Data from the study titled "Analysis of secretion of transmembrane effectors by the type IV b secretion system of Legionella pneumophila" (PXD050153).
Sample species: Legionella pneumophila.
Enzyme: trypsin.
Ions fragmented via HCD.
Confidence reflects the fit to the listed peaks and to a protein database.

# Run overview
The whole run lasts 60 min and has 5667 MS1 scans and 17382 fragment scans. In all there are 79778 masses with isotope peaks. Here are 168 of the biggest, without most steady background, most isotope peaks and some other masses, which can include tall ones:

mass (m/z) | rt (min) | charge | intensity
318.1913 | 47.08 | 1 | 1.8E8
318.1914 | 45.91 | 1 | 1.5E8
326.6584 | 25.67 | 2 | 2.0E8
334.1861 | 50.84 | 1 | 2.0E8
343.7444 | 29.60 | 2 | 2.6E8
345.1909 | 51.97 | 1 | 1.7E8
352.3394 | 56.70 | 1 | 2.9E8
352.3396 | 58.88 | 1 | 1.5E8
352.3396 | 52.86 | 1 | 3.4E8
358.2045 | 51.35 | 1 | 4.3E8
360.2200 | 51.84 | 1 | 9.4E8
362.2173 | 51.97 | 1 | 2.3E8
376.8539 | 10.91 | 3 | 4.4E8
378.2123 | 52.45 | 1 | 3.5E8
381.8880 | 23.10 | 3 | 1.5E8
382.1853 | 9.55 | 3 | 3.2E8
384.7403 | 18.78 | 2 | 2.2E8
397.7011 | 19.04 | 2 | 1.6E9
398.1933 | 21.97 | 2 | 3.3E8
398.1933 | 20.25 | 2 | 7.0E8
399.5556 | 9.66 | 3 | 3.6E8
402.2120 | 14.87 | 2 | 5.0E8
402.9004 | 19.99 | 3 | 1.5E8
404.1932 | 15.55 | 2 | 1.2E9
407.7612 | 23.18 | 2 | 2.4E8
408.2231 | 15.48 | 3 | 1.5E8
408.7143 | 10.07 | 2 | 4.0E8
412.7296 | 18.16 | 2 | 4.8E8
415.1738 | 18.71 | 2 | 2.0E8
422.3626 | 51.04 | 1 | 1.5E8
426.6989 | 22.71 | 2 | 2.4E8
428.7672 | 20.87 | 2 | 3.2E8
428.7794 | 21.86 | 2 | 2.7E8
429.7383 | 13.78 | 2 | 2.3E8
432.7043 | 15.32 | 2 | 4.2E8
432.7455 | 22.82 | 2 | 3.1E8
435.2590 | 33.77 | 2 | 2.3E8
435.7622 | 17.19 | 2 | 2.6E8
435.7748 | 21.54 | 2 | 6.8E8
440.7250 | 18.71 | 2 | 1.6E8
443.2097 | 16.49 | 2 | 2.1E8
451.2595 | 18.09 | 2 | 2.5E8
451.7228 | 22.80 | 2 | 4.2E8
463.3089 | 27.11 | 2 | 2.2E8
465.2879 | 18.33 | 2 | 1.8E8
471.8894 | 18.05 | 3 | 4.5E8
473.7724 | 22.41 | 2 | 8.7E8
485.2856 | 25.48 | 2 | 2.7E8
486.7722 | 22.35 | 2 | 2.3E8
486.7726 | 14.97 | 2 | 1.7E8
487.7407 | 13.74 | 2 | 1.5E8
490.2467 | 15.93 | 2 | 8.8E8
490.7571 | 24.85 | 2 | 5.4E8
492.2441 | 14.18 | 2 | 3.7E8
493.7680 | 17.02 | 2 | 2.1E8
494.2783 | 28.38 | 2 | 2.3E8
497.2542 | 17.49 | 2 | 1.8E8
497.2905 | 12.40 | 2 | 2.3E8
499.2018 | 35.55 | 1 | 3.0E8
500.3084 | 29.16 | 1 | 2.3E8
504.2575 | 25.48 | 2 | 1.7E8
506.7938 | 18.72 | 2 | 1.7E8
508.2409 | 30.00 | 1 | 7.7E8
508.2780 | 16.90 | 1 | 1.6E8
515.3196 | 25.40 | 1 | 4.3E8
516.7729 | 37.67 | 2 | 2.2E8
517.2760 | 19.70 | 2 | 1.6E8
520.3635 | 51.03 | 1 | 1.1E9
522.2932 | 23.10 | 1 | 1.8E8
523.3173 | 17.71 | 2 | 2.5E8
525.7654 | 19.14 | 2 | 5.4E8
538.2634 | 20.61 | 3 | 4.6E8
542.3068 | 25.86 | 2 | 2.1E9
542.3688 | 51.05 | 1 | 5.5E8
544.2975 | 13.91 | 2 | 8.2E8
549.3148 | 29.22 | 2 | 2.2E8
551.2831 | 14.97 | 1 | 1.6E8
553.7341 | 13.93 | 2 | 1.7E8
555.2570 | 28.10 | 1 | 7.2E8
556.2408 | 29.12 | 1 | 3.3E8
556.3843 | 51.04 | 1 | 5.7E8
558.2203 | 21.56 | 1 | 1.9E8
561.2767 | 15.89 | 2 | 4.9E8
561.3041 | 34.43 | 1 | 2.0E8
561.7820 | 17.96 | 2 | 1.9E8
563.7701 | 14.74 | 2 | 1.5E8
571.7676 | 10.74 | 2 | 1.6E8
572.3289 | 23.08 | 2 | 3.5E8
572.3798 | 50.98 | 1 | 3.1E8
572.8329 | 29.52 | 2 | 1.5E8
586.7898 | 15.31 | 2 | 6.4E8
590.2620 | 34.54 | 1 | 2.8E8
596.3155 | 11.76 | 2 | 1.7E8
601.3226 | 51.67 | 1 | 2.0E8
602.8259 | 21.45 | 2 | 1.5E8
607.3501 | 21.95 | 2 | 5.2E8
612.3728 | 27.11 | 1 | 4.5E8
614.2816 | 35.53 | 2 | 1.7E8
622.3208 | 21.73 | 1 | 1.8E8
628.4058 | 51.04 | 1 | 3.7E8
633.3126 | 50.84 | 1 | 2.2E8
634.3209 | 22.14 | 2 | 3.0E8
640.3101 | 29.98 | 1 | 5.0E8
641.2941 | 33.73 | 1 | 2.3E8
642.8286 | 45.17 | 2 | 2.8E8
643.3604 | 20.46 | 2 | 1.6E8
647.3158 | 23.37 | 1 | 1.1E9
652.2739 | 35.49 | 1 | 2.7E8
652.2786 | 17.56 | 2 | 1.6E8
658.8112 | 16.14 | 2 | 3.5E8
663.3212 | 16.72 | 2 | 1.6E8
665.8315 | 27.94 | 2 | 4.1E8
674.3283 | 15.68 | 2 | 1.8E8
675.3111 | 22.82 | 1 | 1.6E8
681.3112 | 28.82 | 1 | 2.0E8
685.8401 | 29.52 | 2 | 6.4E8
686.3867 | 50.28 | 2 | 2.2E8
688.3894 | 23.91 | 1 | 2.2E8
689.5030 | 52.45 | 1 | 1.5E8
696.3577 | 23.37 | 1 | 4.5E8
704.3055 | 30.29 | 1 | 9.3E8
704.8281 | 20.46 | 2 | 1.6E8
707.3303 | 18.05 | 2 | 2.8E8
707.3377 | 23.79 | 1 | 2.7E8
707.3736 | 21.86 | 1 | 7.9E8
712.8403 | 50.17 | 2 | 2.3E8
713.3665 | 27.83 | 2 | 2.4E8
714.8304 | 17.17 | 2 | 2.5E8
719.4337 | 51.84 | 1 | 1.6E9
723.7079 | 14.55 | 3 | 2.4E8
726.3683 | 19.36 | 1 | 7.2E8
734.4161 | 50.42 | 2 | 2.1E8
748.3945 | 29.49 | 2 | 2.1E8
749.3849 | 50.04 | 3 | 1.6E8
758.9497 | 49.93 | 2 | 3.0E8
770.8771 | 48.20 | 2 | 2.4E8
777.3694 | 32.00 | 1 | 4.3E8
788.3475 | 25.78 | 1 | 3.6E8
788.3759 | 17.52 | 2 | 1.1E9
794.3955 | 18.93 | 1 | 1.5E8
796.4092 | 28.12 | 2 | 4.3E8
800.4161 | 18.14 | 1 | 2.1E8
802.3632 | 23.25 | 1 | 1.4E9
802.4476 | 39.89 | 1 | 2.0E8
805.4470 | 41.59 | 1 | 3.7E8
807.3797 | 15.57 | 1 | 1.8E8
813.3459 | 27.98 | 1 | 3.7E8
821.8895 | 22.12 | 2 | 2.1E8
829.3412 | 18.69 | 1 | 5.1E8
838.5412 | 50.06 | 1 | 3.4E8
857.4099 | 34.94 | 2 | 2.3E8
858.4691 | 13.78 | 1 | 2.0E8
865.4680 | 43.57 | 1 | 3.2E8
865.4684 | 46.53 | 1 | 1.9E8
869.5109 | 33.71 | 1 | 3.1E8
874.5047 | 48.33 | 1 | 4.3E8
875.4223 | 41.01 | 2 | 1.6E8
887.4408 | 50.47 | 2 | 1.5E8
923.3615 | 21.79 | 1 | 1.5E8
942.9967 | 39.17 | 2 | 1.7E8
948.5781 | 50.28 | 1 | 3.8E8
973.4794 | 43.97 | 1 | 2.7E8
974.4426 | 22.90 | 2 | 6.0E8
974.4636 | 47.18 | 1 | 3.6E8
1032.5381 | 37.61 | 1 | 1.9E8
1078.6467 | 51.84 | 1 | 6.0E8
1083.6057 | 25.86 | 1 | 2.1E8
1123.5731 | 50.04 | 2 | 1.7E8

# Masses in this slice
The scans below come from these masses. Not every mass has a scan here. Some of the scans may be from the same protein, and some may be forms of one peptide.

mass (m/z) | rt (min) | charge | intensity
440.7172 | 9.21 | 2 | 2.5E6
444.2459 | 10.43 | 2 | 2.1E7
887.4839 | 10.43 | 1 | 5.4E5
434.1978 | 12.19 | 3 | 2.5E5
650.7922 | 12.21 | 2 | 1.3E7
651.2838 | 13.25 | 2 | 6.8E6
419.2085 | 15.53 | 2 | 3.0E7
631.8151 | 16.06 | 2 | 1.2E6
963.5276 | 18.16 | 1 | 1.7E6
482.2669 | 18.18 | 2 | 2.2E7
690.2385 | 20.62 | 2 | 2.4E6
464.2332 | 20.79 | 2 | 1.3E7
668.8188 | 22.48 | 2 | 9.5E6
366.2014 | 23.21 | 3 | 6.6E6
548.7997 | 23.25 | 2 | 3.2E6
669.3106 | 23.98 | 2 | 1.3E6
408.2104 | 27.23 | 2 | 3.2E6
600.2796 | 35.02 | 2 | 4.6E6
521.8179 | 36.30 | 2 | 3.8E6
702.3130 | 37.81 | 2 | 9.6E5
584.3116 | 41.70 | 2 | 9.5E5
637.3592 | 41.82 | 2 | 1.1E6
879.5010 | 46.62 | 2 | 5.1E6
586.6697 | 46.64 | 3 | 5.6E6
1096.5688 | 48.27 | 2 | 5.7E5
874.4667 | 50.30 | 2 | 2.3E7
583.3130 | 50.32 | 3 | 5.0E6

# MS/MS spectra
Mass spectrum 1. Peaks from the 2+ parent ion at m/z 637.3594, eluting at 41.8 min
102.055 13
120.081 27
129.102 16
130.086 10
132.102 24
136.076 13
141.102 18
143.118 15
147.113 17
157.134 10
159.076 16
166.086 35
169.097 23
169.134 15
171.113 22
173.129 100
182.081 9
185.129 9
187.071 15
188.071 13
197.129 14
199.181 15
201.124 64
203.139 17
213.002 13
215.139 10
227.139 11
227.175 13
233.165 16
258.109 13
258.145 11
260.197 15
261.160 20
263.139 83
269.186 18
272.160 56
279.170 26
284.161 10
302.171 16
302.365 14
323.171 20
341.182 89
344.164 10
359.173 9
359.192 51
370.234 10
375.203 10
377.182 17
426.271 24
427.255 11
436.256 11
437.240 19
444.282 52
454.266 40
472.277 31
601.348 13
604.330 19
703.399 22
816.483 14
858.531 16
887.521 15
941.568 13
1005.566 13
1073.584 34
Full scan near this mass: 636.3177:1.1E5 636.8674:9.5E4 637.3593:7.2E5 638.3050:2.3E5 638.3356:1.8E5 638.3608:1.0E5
Fragment assignments: none
Best hit: no confident match

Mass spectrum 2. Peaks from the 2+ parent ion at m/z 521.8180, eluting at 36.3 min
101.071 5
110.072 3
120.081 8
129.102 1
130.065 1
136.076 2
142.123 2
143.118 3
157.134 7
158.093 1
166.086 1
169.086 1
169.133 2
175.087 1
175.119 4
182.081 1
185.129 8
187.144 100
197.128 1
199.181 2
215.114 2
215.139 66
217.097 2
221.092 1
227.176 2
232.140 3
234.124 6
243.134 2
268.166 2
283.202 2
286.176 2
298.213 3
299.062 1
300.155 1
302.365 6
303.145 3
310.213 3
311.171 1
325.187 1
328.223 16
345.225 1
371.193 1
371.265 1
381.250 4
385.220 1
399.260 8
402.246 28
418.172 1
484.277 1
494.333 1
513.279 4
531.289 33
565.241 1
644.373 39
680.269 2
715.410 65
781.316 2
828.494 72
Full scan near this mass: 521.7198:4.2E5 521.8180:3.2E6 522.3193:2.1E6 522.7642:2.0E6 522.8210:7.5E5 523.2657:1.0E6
Fragment assignments:
175.119 → y1 +R
232.140 → y2 +G
345.225 → y3 +L
402.246 → y4 +G
531.289 → y5 +E
644.373 → y6 +I
715.410 → y7 +A
828.494 → y8 +L
215.139 → b2 +TL
328.223 → b3 +L
399.260 → b4 +A
158.093 → y1-NH3
215.114 → y2-NH3
385.220 → y4-NH3
513.279 → y5-H2O
197.128 → b2-H2O
310.213 → b3-H2O
381.250 → b4-H2O
494.333 → b5-H2O
187.144 → a2
371.265 → a4
157.134 → LA-CO internal
185.129 → LA internal
199.181 → LL-CO internal
227.176 → LL internal
243.134 → IE internal
298.213 → LLA internal
300.155 → IEG internal
371.193 → AIEG internal
Best hit: TLLAIEGLGR
Confidence: 99%
Protein: Probable protein kinase UbiB (ubiB, A0AAN5PFH8)

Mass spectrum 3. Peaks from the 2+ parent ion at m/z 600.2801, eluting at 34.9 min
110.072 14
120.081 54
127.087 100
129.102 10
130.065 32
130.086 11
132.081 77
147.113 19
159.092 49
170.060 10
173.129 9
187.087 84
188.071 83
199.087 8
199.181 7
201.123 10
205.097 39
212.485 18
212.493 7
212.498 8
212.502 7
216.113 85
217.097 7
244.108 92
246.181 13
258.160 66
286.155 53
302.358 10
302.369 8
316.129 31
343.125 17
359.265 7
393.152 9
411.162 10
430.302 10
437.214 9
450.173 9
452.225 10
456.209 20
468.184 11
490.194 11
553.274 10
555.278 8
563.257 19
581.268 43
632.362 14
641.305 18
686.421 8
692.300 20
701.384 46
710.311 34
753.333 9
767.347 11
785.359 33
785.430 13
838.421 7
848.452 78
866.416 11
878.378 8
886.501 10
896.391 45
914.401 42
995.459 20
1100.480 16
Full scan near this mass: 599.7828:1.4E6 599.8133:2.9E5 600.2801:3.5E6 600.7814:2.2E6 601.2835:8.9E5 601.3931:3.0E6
Fragment assignments:
205.097 → y1 +W
641.305 → y5
785.359 → y7 +GS
914.401 → y8 +E
1100.480 → y9 +W
286.155 → b2 +VW
753.333 → b7
866.416 → b8 +L
995.459 → b9 +E
187.087 → y1-H2O
316.129 → y2-H2O
767.347 → y7-H2O
896.391 → y8-H2O
258.160 → a2
838.421 → a8
411.162 → EGSH internal
437.214 → HGLE internal
110.072 → Imm-H
159.092 → Imm-W
Best hit: VWEGSHGLEW
Confidence: 99%
Protein: Cytochrome c oxidase subunit 1 (lpg2896, Q5ZRI5)

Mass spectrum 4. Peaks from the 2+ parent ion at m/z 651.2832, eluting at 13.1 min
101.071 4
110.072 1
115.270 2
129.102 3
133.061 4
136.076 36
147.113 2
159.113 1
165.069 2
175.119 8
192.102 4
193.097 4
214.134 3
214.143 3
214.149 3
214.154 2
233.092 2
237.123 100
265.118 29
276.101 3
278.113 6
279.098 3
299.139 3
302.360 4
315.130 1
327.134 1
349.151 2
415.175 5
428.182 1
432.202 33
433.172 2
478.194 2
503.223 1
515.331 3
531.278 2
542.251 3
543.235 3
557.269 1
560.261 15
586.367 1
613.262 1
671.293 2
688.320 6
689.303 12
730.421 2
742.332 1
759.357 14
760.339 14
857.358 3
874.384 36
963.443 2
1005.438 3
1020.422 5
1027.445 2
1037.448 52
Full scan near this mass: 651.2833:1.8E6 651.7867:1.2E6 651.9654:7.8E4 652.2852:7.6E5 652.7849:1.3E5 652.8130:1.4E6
Fragment assignments:
175.119 → y1 +R
432.202 → y3 +PC[Carbamidomethyl]
560.261 → y4 +Q
689.303 → y5 +Q[Deamidated]
760.339 → y6 +A
874.384 → y7 +N
1037.448 → y8 +Y
265.118 → b2 +TY
428.182 → b3 +Y
613.262 → b5 +NA
415.175 → y3-NH3
542.251 → y4-H2O
543.235 → y4-NH3
857.358 → y7-NH3
1020.422 → y8-NH3
237.123 → a2
278.113 → YN internal
299.139 → YY-CO internal
315.130 → NAQ[Deamidated] internal
327.134 → YY internal
349.151 → YNA internal
478.194 → YNAQ[Deamidated] internal
101.071 → Imm-Q
136.076 → Imm-Y
Best hit: TYYNAQ[Deamidated]QPC[Carbamidomethyl]R
Confidence: 95%
Protein: Glycine zipper 2TM domain-containing protein (C3928_04420, A0A2S6F1K9)

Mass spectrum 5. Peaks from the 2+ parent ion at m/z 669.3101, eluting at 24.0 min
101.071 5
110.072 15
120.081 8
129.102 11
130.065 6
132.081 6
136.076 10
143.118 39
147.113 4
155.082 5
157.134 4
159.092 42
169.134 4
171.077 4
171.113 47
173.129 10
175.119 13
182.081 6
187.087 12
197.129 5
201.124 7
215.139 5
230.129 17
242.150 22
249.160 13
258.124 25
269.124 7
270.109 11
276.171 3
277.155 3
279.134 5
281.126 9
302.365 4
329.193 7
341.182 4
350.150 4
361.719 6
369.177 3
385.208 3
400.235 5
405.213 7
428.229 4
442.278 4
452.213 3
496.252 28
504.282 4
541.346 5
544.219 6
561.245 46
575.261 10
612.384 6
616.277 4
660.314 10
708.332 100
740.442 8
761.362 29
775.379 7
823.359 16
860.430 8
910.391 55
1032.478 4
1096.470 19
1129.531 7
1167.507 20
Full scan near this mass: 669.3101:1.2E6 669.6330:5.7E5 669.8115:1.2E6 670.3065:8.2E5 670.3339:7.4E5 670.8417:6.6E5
Fragment assignments:
175.119 → y1 +R
496.252 → y4 +TGY
708.332 → y6 +PD
823.359 → y7 +N[Deamidated]
910.391 → y8 +S
1096.470 → y9 +W
1167.507 → y10 +A
171.113 → b2 +AV
242.150 → b3 +A
428.229 → b4 +W
143.118 → a2
400.235 → a4
230.129 → AW-CO internal
258.124 → AW internal
136.076 → Imm-Y
159.092 → Imm-W
Best hit: AVAWSN[Deamidated]PDTGYR
Confidence: 99%
Protein: Glycine zipper 2TM domain-containing protein (C3928_04420, A0A2S6F1K9)

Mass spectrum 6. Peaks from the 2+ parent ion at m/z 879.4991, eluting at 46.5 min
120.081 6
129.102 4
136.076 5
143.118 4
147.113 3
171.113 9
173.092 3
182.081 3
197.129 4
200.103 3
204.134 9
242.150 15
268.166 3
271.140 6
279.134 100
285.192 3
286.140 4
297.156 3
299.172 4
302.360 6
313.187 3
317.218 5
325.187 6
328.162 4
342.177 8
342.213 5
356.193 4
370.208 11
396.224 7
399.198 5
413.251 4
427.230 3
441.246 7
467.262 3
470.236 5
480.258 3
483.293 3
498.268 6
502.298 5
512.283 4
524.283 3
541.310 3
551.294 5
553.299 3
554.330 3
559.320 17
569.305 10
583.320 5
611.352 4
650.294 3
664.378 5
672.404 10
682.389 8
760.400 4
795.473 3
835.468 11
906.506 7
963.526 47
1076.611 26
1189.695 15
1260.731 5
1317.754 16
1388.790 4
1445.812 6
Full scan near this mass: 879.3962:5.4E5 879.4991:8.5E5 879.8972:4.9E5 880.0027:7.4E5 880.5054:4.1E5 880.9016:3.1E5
Fragment assignments:
147.113 → y1 +K
204.134 → y2 +G
317.218 → y3 +I
502.298 → y5 +GQ
559.320 → y6 +G
672.404 → y7 +L
835.468 → y8 +Y
906.506 → y9 +A
963.526 → y10 +G
1076.611 → y11 +L
1189.695 → y12 +L
1260.731 → y13 +A
1317.754 → y14 +G
1388.790 → y15 +A
1445.812 → y16 +G
171.113 → b2 +VA
242.150 → b3 +A
313.187 → b4 +A
370.208 → b5 +G
441.246 → b6 +A
498.268 → b7 +G
569.305 → b8 +A
682.389 → b9 +L
795.473 → b10 +L
129.102 → y1-H2O
480.258 → b7-H2O
551.294 → b8-H2O
664.378 → b9-H2O
143.118 → a2
285.192 → a4
342.213 → a5
413.251 → a6
541.310 → a8
200.103 → AAG internal
271.140 → AAAG internal
299.172 → GQI internal
356.193 → LGGQ internal
136.076 → Imm-Y
Best hit: VAAAGAGALLGAYLGGQIGK
Confidence: 99%
Protein: Glycine zipper 2TM domain-containing protein (C3928_04420, A0A2S6F1K9)

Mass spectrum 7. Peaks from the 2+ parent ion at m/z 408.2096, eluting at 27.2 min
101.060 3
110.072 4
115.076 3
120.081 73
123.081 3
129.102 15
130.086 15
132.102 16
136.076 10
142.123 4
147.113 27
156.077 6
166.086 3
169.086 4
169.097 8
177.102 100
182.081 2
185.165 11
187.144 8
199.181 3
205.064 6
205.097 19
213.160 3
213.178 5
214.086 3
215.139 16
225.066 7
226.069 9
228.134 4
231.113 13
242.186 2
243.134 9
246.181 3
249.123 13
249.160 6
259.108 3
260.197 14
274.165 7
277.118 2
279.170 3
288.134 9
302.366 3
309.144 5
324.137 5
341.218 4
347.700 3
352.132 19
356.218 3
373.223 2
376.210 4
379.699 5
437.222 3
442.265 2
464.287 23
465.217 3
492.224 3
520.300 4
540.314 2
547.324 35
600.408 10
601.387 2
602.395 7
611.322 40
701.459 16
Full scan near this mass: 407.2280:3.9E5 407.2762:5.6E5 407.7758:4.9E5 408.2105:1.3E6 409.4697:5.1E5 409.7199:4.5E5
Fragment assignments:
147.113 → y1 +K
260.197 → y2 +I
464.287 → y4 +GF
611.322 → y5 +M[Oxidation]
379.699 → y6++ +F
205.097 → b2 +GF
352.132 → b3 +M[Oxidation]
129.102 → y1-H2O
130.086 → y1-NH3
242.186 → y2-H2O
547.324 → y5-CH4SO
347.700 → y6-CH4SO++
288.134 → b3-CH4SO
492.224 → b5-CH4SO
177.102 → a2
324.137 → a3
376.210 → prec-CH4SO++
205.064 → M[Oxidation]G internal
465.217 → M[Oxidation]GFI internal
120.081 → Imm-F
Best hit: GFM[Oxidation]GFIK
Confidence: 98%
Protein: Cytochrome c oxidase subunit 1 (lpg2896, Q5ZRI5)

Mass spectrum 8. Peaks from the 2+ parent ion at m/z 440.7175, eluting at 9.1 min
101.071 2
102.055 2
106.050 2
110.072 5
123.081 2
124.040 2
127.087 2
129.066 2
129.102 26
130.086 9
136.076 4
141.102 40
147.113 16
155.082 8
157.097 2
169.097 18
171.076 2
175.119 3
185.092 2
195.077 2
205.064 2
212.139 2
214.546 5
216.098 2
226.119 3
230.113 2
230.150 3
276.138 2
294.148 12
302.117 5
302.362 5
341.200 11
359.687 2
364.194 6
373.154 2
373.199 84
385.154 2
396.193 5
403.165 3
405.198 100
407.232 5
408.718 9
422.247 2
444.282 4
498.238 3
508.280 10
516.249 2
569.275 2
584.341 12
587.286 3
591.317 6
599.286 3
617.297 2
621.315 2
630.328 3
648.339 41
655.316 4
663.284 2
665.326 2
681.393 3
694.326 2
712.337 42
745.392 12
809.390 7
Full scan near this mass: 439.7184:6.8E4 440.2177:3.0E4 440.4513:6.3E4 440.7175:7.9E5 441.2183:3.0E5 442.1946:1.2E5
Fragment assignments:
147.113 → y1 +K
294.148 → y2 +M[Oxidation]
407.232 → y3 +L
508.280 → y4 +T
655.316 → y5 +M[Oxidation]
712.337 → y6 +G
809.390 → y7 +P
405.198 → y7++
169.097 → b2 +AP
226.119 → b3 +G
373.154 → b4 +M[Oxidation]
587.286 → b6 +TL
129.102 → y1-H2O
130.086 → y1-NH3
230.150 → y2-CH4SO
276.138 → y2-H2O
444.282 → y4-CH4SO
591.317 → y5-CH4SO
648.339 → y6-CH4SO
694.326 → y6-H2O
745.392 → y7-CH4SO
373.199 → y7-CH4SO++
396.193 → y7-H2O++
569.275 → b6-H2O
141.102 → a2
408.718 → prec-CH4SO++
127.087 → PG-CO internal
155.082 → PG internal
205.064 → GM[Oxidation] internal
302.117 → PGM[Oxidation] internal
403.165 → PGM[Oxidation]T internal
516.249 → PGM[Oxidation]TL internal
663.284 → PGM[Oxidation]TLM[Oxidation] internal
Best hit: APGM[Oxidation]TLM[Oxidation]K
Confidence: 99%
Protein: Cytochrome c oxidase subunit 1 (lpg2896, Q5ZRI5)

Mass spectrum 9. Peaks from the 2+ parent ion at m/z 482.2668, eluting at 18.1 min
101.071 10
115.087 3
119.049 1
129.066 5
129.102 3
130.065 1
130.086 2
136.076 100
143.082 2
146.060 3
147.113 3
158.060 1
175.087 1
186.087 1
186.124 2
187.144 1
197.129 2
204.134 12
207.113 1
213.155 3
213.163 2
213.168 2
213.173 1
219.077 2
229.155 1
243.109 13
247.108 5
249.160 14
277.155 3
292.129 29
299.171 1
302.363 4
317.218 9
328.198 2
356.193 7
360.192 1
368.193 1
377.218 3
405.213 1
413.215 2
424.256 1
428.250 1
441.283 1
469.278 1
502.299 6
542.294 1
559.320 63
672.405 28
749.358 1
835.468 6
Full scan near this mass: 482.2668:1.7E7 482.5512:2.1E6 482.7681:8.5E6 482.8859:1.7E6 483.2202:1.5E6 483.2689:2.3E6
Relative to scan 6, this peptide measures about 794.46 Da lighter. Recurring here: scan 6's y1, y2, y3, y5, y6, y7 and y8.
Fragment assignments:
147.113 → y1 +K
204.134 → y2 +G
317.218 → y3 +I
502.299 → y5 +GQ
559.320 → y6 +G
672.405 → y7 +L
835.468 → y8 +Y
129.066 → b2 +GA
292.129 → b3 +Y
405.213 → b4 +L
129.102 → y1-H2O
130.086 → y1-NH3
186.124 → y2-H2O
428.250 → y4-NH3
542.294 → y6-NH3
101.071 → a2
377.218 → a4
186.087 → GQ internal
243.109 → GGQ internal
249.160 → YL-CO internal
277.155 → YL internal
299.171 → GQI internal
356.193 → LGGQ internal
136.076 → Imm-Y
Best hit: GAYLGGQIGK
Confidence: 99%
Protein: Glycine zipper 2TM domain-containing protein (C3928_04420, A0A2S6F1K9)

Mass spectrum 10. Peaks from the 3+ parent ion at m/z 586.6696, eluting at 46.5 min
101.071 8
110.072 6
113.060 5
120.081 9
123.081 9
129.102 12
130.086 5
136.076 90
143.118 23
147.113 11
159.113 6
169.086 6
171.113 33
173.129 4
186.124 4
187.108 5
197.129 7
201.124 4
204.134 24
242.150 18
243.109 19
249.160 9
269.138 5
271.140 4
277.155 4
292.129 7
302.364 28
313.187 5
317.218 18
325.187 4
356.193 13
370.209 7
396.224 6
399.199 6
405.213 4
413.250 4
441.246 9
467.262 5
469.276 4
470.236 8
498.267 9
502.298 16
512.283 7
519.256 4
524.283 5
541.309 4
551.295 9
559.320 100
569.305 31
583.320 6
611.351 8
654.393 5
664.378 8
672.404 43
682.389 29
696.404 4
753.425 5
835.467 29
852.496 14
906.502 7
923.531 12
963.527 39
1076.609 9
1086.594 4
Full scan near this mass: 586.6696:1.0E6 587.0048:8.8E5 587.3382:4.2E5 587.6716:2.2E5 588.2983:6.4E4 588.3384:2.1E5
Same neutral mass as scan 6, in a different charge state and at about the same time. The peaks in common include scan 6's y3, y5, y6, y7, y8, y9, y10 and y11.
Fragment assignments:
147.113 → y1 +K
204.134 → y2 +G
317.218 → y3 +I
159.113 → y3++
502.298 → y5 +GQ
559.320 → y6 +G
672.404 → y7 +L
835.467 → y8 +Y
906.502 → y9 +A
963.527 → y10 +G
1076.609 → y11 +L
171.113 → b2 +VA
242.150 → b3 +A
313.187 → b4 +A
370.209 → b5 +G
441.246 → b6 +A
498.267 → b7 +G
569.305 → b8 +A
682.389 → b9 +L
852.496 → b11 +LG
923.531 → b12 +A
1086.594 → b13 +Y
129.102 → y1-H2O
130.086 → y1-NH3
186.124 → y2-H2O
187.108 → y2-NH3
551.295 → b8-H2O
664.378 → b9-H2O
143.118 → a2
413.250 → a6
541.309 → a8
654.393 → a9
243.109 → GGQ internal
249.160 → YL-CO internal
271.140 → AAAG internal
277.155 → YL internal
292.129 → GAY internal
356.193 → LGGQ internal
405.213 → LGAY internal
101.071 → Imm-Q
136.076 → Imm-Y
Best hit: VAAAGAGALLGAYLGGQIGK
Confidence: 99%
Protein: Glycine zipper 2TM domain-containing protein (C3928_04420, A0A2S6F1K9)

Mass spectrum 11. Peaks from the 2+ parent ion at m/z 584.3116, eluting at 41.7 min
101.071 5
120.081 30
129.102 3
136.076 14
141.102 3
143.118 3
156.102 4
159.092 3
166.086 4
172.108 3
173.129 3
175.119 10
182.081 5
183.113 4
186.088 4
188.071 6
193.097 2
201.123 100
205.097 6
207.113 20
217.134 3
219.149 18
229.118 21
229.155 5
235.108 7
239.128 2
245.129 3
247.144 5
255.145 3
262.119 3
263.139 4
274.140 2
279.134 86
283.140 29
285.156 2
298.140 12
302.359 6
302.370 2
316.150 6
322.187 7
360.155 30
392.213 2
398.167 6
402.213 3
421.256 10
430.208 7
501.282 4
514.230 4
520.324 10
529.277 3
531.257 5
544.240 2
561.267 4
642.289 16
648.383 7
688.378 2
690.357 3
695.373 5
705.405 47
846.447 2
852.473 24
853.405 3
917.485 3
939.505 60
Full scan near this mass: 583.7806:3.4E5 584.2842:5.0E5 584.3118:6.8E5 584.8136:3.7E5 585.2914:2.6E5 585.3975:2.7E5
Fragment assignments:
175.119 → y1 +R
322.187 → y2 +F
421.256 → y3 +V
520.324 → y4 +V
648.383 → y5 +Q
705.405 → y6 +G
852.473 → y7 +F
939.505 → y8 +S
229.118 → b2 +DI
316.150 → b3 +S
688.378 → y6-NH3
298.140 → b3-H2O
201.123 → a2
186.088 → GQ internal
205.097 → FG internal
207.113 → SF-CO internal
219.149 → VF-CO internal
235.108 → SF internal
247.144 → VF internal
285.156 → GQV internal
101.071 → Imm-Q
120.081 → Imm-F
Best hit: DISFGQVVFR
Confidence: 99%
Protein: Probable protein kinase UbiB (ubiB, A0AAN5PFH8)

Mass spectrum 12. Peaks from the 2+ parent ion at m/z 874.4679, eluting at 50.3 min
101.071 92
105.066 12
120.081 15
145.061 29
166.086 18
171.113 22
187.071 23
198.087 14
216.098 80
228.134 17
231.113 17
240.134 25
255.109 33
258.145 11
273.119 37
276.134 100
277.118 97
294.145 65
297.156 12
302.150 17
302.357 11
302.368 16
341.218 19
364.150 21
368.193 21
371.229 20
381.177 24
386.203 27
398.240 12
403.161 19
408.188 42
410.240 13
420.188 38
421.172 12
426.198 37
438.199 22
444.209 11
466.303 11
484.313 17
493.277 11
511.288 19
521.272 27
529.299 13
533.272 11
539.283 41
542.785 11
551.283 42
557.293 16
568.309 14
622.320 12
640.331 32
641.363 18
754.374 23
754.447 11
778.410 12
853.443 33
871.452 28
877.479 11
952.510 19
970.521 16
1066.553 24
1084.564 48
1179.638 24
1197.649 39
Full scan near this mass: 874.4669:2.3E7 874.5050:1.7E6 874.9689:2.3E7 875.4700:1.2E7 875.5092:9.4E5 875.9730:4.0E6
Fragment assignments:
166.086 → y1 +F
294.145 → y2 +Q
381.177 → y3 +S
438.199 → y4 +G
551.283 → y5 +L
778.410 → y8 +GGL
877.479 → y9 +V
187.071 → b2 +EG
444.209 → b5 +VGT
557.293 → b6 +I
871.452 → b10
970.521 → b11 +V
1084.564 → b13 +GG
1197.649 → b14 +L
276.134 → y2-H2O
277.118 → y2-NH3
364.150 → y3-NH3
420.188 → y4-H2O
421.172 → y4-NH3
533.272 → y5-H2O
426.198 → b5-H2O
539.283 → b6-H2O
640.331 → b7-H2O
754.374 → b9-H2O
853.443 → b10-H2O
952.510 → b11-H2O
1066.553 → b13-H2O
1179.638 → b14-H2O
258.145 → a3
529.299 → a6
145.061 → GS internal
171.113 → GL internal
198.087 → SQ-H2O internal
216.098 → SQ internal
228.134 → GGL internal
255.109 → GSQ-H2O internal
273.119 → GSQ internal
341.218 → GGLL internal
371.229 → VGTI internal
386.203 → LGSQ internal
101.071 → Imm-Q
120.081 → Imm-F
Best hit: EGVGTITGGVVGGLLGSQF
Confidence: 99%
Protein: Glycine zipper 2TM domain-containing protein (C3928_04420, A0A2S6F1K9)

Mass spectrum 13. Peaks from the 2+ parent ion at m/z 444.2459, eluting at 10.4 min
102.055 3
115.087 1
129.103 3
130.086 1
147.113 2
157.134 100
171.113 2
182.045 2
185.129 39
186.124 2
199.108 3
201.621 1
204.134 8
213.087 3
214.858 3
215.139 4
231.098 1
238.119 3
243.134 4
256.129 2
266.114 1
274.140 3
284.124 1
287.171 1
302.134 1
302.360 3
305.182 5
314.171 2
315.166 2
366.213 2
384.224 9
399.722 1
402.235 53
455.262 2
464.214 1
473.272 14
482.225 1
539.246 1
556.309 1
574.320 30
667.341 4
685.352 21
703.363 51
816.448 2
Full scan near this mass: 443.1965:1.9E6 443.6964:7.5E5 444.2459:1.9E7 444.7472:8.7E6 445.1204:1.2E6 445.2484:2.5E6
Fragment assignments:
147.113 → y1 +K
204.134 → y2 +G
305.182 → y3 +T
402.235 → y4 +P
201.621 → y4++
473.272 → y5 +A
574.320 → y6 +T
703.363 → y7 +E
816.448 → y8 +L
185.129 → b2 +AL
314.171 → b3 +E
129.103 → y1-H2O
130.086 → y1-NH3
186.124 → y2-H2O
287.171 → y3-H2O
384.224 → y4-H2O
455.262 → y5-H2O
556.309 → y6-H2O
685.352 → y7-H2O
399.722 → y8-H2O++
157.134 → a2
171.113 → PT-CO internal
199.108 → PT internal
213.087 → ET-H2O internal
215.139 → LE-CO internal
231.098 → ET internal
238.119 → PTG-H2O internal
243.134 → LE internal
256.129 → PTG internal
284.124 → ETA-H2O internal
302.134 → ETA internal
102.055 → Imm-E
Best hit: ALETAPTGK
Confidence: 99%
Protein: Glycine zipper 2TM domain-containing protein (C3928_04420, A0A2S6F1K9)

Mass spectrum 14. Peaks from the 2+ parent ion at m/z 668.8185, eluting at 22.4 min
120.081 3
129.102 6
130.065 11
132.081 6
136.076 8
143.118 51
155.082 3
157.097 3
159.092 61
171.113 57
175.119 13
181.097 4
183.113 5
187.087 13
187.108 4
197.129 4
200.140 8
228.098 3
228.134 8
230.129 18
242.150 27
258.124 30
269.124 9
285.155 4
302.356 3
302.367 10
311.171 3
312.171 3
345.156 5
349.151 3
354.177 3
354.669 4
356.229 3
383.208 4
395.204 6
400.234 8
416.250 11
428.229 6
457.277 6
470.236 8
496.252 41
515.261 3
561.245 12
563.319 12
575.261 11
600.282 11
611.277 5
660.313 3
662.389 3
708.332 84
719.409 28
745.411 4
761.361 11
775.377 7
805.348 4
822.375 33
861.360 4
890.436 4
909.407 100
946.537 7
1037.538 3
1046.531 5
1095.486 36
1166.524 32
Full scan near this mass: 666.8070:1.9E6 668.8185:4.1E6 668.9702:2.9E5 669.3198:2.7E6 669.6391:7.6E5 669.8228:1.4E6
Compared with scan 5, the neutral mass is about 0.98 Da lighter. Recurring here: scan 5's b2, b3, b4, y1, y4 and y6. Shifted by that mass: that scan's y7 to 822.375, y8 to 909.407, y9 to 1095.486, y10 to 1166.524.
Fragment assignments:
175.119 → y1 +R
395.204 → y3 +GY
496.252 → y4 +T
611.277 → y5 +D
708.332 → y6 +P
354.669 → y6++
822.375 → y7 +N
909.407 → y8 +S
1095.486 → y9 +W
1166.524 → y10 +A
171.113 → b2 +AV
242.150 → b3 +A
428.229 → b4 +W
515.261 → b5 +S
805.348 → y7-NH3
143.118 → a2
400.234 → a4
230.129 → AW-CO internal
258.124 → AW internal
345.156 → AWS internal
136.076 → Imm-Y
159.092 → Imm-W
Best hit: AVAWSNPDTGYR
Confidence: 99%
Protein: Glycine zipper 2TM domain-containing protein (C3928_04420, A0A2S6F1K9)

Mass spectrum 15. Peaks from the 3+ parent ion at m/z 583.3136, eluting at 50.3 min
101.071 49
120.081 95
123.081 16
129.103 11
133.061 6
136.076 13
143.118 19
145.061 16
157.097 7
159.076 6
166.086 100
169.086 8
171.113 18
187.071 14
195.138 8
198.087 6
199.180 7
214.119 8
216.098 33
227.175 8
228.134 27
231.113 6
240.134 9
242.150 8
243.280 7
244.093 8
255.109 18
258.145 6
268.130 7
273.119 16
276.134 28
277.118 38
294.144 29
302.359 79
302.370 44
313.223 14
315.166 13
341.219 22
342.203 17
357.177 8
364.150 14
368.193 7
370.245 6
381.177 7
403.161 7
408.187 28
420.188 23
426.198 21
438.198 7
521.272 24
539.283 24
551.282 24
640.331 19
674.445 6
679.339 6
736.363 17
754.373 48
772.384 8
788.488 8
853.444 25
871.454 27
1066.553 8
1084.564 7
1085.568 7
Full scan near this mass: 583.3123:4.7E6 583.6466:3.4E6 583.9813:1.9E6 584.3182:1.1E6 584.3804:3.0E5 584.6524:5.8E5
Same neutral mass as scan 12, in a different charge state and at about the same time. Shared peaks include scan 12's b2, b10, b13, y1, y2, y3, y4 and y5.
Fragment assignments:
166.086 → y1 +F
294.144 → y2 +Q
381.177 → y3 +S
438.198 → y4 +G
551.282 → y5 +L
187.071 → b2 +EG
772.384 → b9
871.454 → b10 +V
1084.564 → b13 +VGG
276.134 → y2-H2O
277.118 → y2-NH3
364.150 → y3-NH3
420.188 → y4-H2O
268.130 → b3-H2O
426.198 → b5-H2O
539.283 → b6-H2O
640.331 → b7-H2O
754.373 → b9-H2O
853.444 → b10-H2O
1066.553 → b13-H2O
159.076 → a2
258.145 → a3
129.103 → GV-CO internal
143.118 → GL-CO internal
145.061 → GS internal
157.097 → GV internal
171.113 → GL internal
198.087 → SQ-H2O internal
199.180 → LL-CO internal
214.119 → GVG internal
216.098 → SQ internal
227.175 → LL internal
228.134 → GGL internal
255.109 → GSQ-H2O internal
273.119 → GSQ internal
315.166 → GVGT internal
341.219 → GGLL internal
101.071 → Imm-Q
120.081 → Imm-F
1085.568 → b13 isotope
Best hit: EGVGTITGGVVGGLLGSQF
Confidence: 99%
Protein: Glycine zipper 2TM domain-containing protein (C3928_04420, A0A2S6F1K9)

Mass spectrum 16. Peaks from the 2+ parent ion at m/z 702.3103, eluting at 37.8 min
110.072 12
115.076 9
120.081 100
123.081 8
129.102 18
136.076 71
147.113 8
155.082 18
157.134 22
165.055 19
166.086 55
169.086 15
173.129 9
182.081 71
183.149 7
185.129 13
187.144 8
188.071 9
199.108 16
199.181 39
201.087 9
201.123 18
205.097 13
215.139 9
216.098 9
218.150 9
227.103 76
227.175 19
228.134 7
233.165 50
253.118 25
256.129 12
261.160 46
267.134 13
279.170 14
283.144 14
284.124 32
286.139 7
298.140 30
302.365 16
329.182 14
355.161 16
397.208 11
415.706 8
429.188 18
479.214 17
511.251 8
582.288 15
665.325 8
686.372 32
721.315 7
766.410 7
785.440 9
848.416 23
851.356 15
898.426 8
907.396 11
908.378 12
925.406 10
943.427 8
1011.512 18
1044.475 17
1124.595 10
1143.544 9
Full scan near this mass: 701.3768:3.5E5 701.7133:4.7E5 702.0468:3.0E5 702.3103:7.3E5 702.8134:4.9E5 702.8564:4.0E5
Fragment assignments: none
Best hit: unassigned

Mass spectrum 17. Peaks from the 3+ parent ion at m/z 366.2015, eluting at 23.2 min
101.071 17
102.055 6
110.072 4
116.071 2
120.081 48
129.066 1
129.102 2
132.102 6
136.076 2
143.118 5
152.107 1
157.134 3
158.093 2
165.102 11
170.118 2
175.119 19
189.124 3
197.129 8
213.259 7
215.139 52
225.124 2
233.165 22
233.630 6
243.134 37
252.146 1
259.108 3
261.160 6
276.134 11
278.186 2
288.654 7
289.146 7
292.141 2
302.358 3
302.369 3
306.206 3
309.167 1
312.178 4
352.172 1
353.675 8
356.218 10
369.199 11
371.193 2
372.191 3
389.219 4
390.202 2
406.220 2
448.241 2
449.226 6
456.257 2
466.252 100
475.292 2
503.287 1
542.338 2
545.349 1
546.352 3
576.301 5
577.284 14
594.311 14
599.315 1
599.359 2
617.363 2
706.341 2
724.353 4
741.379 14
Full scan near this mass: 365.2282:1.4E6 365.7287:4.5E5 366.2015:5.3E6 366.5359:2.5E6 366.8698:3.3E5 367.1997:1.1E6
Fragment assignments:
175.119 → y1 +R
312.178 → y2 +H
369.199 → y3 +G
466.252 → y4 +P
233.630 → y4++
594.311 → y5 +Q
741.379 → y6 +F
371.193 → y6++
243.134 → b2 +LE
356.218 → b3 +L
503.287 → b4 +F
158.093 → y1-NH3
352.172 → y3-NH3
448.241 → y4-H2O
449.226 → y4-NH3
577.284 → y5-NH3
289.146 → y5-NH3++
724.353 → y6-NH3
225.124 → b2-H2O
215.139 → a2
475.292 → a4
233.165 → LF-CO internal
261.160 → LF internal
276.134 → FQ internal
292.141 → PGH internal
372.191 → ELF-H2O internal
389.219 → LFQ internal
390.202 → ELF internal
101.071 → Imm-Q
102.055 → Imm-E
110.072 → Imm-H
120.081 → Imm-F
Best hit: LELFQPGHR
Confidence: 99%
Protein: Cytochrome c oxidase subunit 1 (lpg2896, Q5ZRI5)

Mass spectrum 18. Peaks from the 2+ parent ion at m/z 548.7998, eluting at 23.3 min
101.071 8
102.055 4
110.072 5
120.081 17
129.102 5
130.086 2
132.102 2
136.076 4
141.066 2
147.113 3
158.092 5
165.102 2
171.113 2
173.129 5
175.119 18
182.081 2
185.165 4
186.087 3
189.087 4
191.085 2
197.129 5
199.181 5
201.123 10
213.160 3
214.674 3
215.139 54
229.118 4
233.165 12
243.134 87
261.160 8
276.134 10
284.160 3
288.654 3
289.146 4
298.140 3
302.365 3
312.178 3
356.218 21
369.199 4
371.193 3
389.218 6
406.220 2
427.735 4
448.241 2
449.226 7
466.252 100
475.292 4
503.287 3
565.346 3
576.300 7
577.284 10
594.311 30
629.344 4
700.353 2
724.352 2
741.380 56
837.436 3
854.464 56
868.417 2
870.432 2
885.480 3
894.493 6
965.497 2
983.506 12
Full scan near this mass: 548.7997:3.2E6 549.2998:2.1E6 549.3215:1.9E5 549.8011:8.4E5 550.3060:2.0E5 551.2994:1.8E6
Same neutral mass as scan 17, at another charge and at about the same time. The peaks in common include that scan's b4, y1, y2, y3, y4, y5, y6 and y6++.
Fragment assignments:
175.119 → y1 +R
312.178 → y2 +H
369.199 → y3 +G
466.252 → y4 +P
594.311 → y5 +Q
741.380 → y6 +F
371.193 → y6++
854.464 → y7 +L
427.735 → y7++
983.506 → y8 +E
243.134 → b2 +LE
356.218 → b3 +L
503.287 → b4 +F
158.092 → y1-NH3
448.241 → y4-H2O
449.226 → y4-NH3
577.284 → y5-NH3
289.146 → y5-NH3++
724.352 → y6-NH3
837.436 → y7-NH3
965.497 → y8-H2O
215.139 → a2
475.292 → a4
233.165 → LF-CO internal
261.160 → LF internal
276.134 → FQ internal
389.218 → LFQ internal
101.071 → Imm-Q
102.055 → Imm-E
110.072 → Imm-H
120.081 → Imm-F
Best hit: LELFQPGHR
Confidence: 99%
Protein: Cytochrome c oxidase subunit 1 (lpg2896, Q5ZRI5)

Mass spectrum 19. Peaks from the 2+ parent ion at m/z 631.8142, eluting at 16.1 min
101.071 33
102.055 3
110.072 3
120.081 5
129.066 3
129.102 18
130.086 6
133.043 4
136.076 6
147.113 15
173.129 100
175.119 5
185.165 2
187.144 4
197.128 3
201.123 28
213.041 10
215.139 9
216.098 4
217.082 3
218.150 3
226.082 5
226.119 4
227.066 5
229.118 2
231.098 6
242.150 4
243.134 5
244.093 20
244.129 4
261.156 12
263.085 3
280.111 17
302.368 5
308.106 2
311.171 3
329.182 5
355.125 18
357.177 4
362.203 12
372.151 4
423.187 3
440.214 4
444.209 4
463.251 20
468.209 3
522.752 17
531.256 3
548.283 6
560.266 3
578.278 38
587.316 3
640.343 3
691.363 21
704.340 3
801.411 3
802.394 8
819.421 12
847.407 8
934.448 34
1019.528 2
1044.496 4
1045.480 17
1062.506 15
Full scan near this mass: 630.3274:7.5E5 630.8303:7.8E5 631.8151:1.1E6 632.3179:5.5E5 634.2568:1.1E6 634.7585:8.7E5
Fragment assignments:
147.113 → y1 +K
261.156 → y2 +N
362.203 → y3 +T
463.251 → y4 +T
578.278 → y5 +D
691.363 → y6 +I
819.421 → y7 +Q
934.448 → y8 +D
1062.506 → y9 +Q
201.123 → b2 +SL
329.182 → b3 +Q
444.209 → b4 +D
129.102 → y1-H2O
130.086 → y1-NH3
244.129 → y2-NH3
560.266 → y5-H2O
801.411 → y7-H2O
802.394 → y7-NH3
1044.496 → y9-H2O
1045.480 → y9-NH3
522.752 → y9-H2O++
311.171 → b3-H2O
173.129 → a2
216.098 → TN internal
217.082 → DT internal
229.118 → ID internal
242.150 → LQ internal
244.093 → QD internal
357.177 → LQD internal
372.151 → QDQ internal
101.071 → Imm-Q
Best hit: SLQDQIDTTNK
Confidence: 99%
Protein: Uncharacterized protein (JBJ86_00065, A0AAN5SZ91)

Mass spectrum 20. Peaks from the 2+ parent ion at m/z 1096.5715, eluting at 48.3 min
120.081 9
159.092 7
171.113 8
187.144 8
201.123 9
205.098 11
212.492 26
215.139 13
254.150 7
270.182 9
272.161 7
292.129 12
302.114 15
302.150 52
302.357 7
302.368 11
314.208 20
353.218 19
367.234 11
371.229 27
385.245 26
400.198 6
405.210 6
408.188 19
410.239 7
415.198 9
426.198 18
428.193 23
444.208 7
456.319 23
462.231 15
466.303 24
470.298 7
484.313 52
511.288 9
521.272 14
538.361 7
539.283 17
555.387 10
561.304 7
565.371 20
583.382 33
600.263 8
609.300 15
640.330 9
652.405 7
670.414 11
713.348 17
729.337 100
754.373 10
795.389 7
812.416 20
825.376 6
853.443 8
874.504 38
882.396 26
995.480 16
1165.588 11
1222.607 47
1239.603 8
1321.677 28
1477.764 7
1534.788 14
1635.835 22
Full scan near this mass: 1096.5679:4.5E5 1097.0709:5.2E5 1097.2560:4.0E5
Relative to scan 12, this peptide measures about 444.21 Da heavier. Shared peaks include that scan's b5. Shifted by that mass: scan 12's y3 to 825.376 (y9 here), y4 to 882.396 (y10 here), y5 to 995.480 (y11 here), y8 to 1222.607 (y14 here), y9 to 1321.677 (y15 here).
Fragment assignments:
405.210 → y5
462.231 → y6 +G
609.300 → y7 +F
825.376 → y9 +SQ[Deamidated]
882.396 → y10 +G
995.480 → y11 +L
1165.588 → y13 +GL
1222.607 → y14 +G
1321.677 → y15 +V
1477.764 → y17 +GV
1534.788 → y18 +G
1635.835 → y19 +T
444.208 → b5
426.198 → b5-H2O
539.283 → b6-H2O
640.330 → b7-H2O
754.373 → b9-H2O
853.443 → b10-H2O
254.150 → GTI-H2O internal
272.161 → GTI internal
371.229 → VGTI internal
120.081 → Imm-F
Best hit: EGVGTITGGVVGGLLGSQ[Deamidated]FGGGSGK
Confidence: 90%
Protein: Glycine zipper 2TM domain-containing protein (C3928_04420, A0A2S6F1K9)

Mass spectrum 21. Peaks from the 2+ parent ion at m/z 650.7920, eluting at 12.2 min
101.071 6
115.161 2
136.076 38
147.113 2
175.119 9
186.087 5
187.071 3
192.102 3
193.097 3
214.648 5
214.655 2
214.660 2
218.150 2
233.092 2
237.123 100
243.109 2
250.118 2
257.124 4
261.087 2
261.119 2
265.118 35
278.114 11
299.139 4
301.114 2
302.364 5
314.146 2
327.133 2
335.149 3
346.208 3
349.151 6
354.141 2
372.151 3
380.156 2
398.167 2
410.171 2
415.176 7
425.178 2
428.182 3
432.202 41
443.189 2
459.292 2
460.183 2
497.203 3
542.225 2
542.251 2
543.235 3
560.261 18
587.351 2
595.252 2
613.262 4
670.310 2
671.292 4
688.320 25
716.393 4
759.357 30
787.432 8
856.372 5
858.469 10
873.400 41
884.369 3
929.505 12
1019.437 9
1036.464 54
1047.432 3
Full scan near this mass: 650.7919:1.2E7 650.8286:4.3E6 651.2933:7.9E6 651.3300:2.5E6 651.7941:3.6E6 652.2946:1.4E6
Relative to scan 4, the neutral mass is about 0.98 Da lighter. Shared peaks include that scan's b2, b3, b5, y1, y3 and y4. Moved by the same mass: scan 4's y5 to 688.320, y6 to 759.357, y7 to 873.400, y8 to 1036.464.
Fragment assignments:
175.119 → y1 +R
335.149 → y2 +C[Carbamidomethyl]
432.202 → y3 +P
560.261 → y4 +Q
688.320 → y5 +Q
759.357 → y6 +A
873.400 → y7 +N
1036.464 → y8 +Y
265.118 → b2 +TY
428.182 → b3 +Y
542.225 → b4 +N
613.262 → b5 +A
415.176 → y3-NH3
542.251 → y4-H2O
543.235 → y4-NH3
671.292 → y5-NH3
856.372 → y7-NH3
1019.437 → y8-NH3
410.171 → b3-H2O
595.252 → b5-H2O
237.123 → a2
186.087 → NA internal
250.118 → YN-CO internal
257.124 → QQ internal
278.114 → YN internal
299.139 → YY-CO internal
314.146 → NAQ internal
327.133 → YY internal
349.151 → YNA internal
101.071 → Imm-Q
136.076 → Imm-Y
Best hit: TYYNAQQPC[Carbamidomethyl]R
Confidence: 99%
Protein: Glycine zipper 2TM domain-containing protein (C3928_04420, A0A2S6F1K9)
Further peaks fit a co-eluting peptide: ADGQAAAEQIQAK [z=2] - y1 147.113, b2 187.071, y2 218.150, y3 346.208, b4 372.151, b5 443.189, y4 459.292, y5 587.351, y6 716.393, y7 787.432, y8 858.469, y9 929.505

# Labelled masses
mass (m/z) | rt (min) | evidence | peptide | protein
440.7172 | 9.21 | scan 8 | APGM[Oxidation]TLM[Oxidation]K | Cytochrome c oxidase subunit 1 (Q5ZRI5)
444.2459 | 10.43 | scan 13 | ALETAPTGK | Glycine zipper 2TM domain-containing protein (A0A2S6F1K9)
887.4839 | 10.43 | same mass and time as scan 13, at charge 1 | ALETAPTGK | Glycine zipper 2TM domain-containing protein (A0A2S6F1K9)
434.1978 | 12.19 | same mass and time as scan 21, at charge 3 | TYYNAQQPC[Carbamidomethyl]R | Glycine zipper 2TM domain-containing protein (A0A2S6F1K9)
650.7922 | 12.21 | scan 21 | TYYNAQQPC[Carbamidomethyl]R | Glycine zipper 2TM domain-containing protein (A0A2S6F1K9)
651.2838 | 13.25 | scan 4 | TYYNAQ[Deamidated]QPC[Carbamidomethyl]R | Glycine zipper 2TM domain-containing protein (A0A2S6F1K9)
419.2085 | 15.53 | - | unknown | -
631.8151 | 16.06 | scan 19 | SLQDQIDTTNK | Uncharacterized protein (A0AAN5SZ91)
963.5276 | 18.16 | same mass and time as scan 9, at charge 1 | GAYLGGQIGK | Glycine zipper 2TM domain-containing protein (A0A2S6F1K9)
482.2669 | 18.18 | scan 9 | GAYLGGQIGK | Glycine zipper 2TM domain-containing protein (A0A2S6F1K9)
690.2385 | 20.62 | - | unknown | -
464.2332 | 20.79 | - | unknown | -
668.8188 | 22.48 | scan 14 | AVAWSNPDTGYR | Glycine zipper 2TM domain-containing protein (A0A2S6F1K9)
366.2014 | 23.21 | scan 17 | LELFQPGHR | Cytochrome c oxidase subunit 1 (Q5ZRI5)
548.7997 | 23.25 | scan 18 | LELFQPGHR | Cytochrome c oxidase subunit 1 (Q5ZRI5)
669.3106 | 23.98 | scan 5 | AVAWSN[Deamidated]PDTGYR | Glycine zipper 2TM domain-containing protein (A0A2S6F1K9)
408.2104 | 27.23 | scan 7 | GFM[Oxidation]GFIK | Cytochrome c oxidase subunit 1 (Q5ZRI5)
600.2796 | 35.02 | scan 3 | VWEGSHGLEW | Cytochrome c oxidase subunit 1 (Q5ZRI5)
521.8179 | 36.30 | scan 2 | TLLAIEGLGR | ubiB
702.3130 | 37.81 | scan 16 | unknown | -
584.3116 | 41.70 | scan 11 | DISFGQVVFR | ubiB
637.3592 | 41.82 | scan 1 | unknown | -
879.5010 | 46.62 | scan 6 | VAAAGAGALLGAYLGGQIGK | Glycine zipper 2TM domain-containing protein (A0A2S6F1K9)
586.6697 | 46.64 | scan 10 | VAAAGAGALLGAYLGGQIGK | Glycine zipper 2TM domain-containing protein (A0A2S6F1K9)
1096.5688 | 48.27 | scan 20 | EGVGTITGGVVGGLLGSQ[Deamidated]FGGGSGK | Glycine zipper 2TM domain-containing protein (A0A2S6F1K9)
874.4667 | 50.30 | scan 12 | EGVGTITGGVVGGLLGSQF | Glycine zipper 2TM domain-containing protein (A0A2S6F1K9)
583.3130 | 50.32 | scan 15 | EGVGTITGGVVGGLLGSQF | Glycine zipper 2TM domain-containing protein (A0A2S6F1K9)

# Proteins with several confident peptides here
- Scans 2 and 11: 2 peptides of Probable protein kinase UbiB (ubiB, A0AAN5PFH8). These scans cover residues 376-385 and 407-416 of its 549 residues.
- Scans 3, 7, 8, 17 and 18: 4 peptides of Cytochrome c oxidase subunit 1 (lpg2896, Q5ZRI5). These scans cover residues 22-28, 63-71, 195-202 and 511-520 of its 538 residues.
- Scans 4, 5, 6, 9, 10, 12, 13, 14, 15, 20 and 21: 7 peptides of Glycine zipper 2TM domain-containing protein (C3928_04420, A0A2S6F1K9). These scans cover residues 24-68, 81-101 and 109-118 of its 149 residues.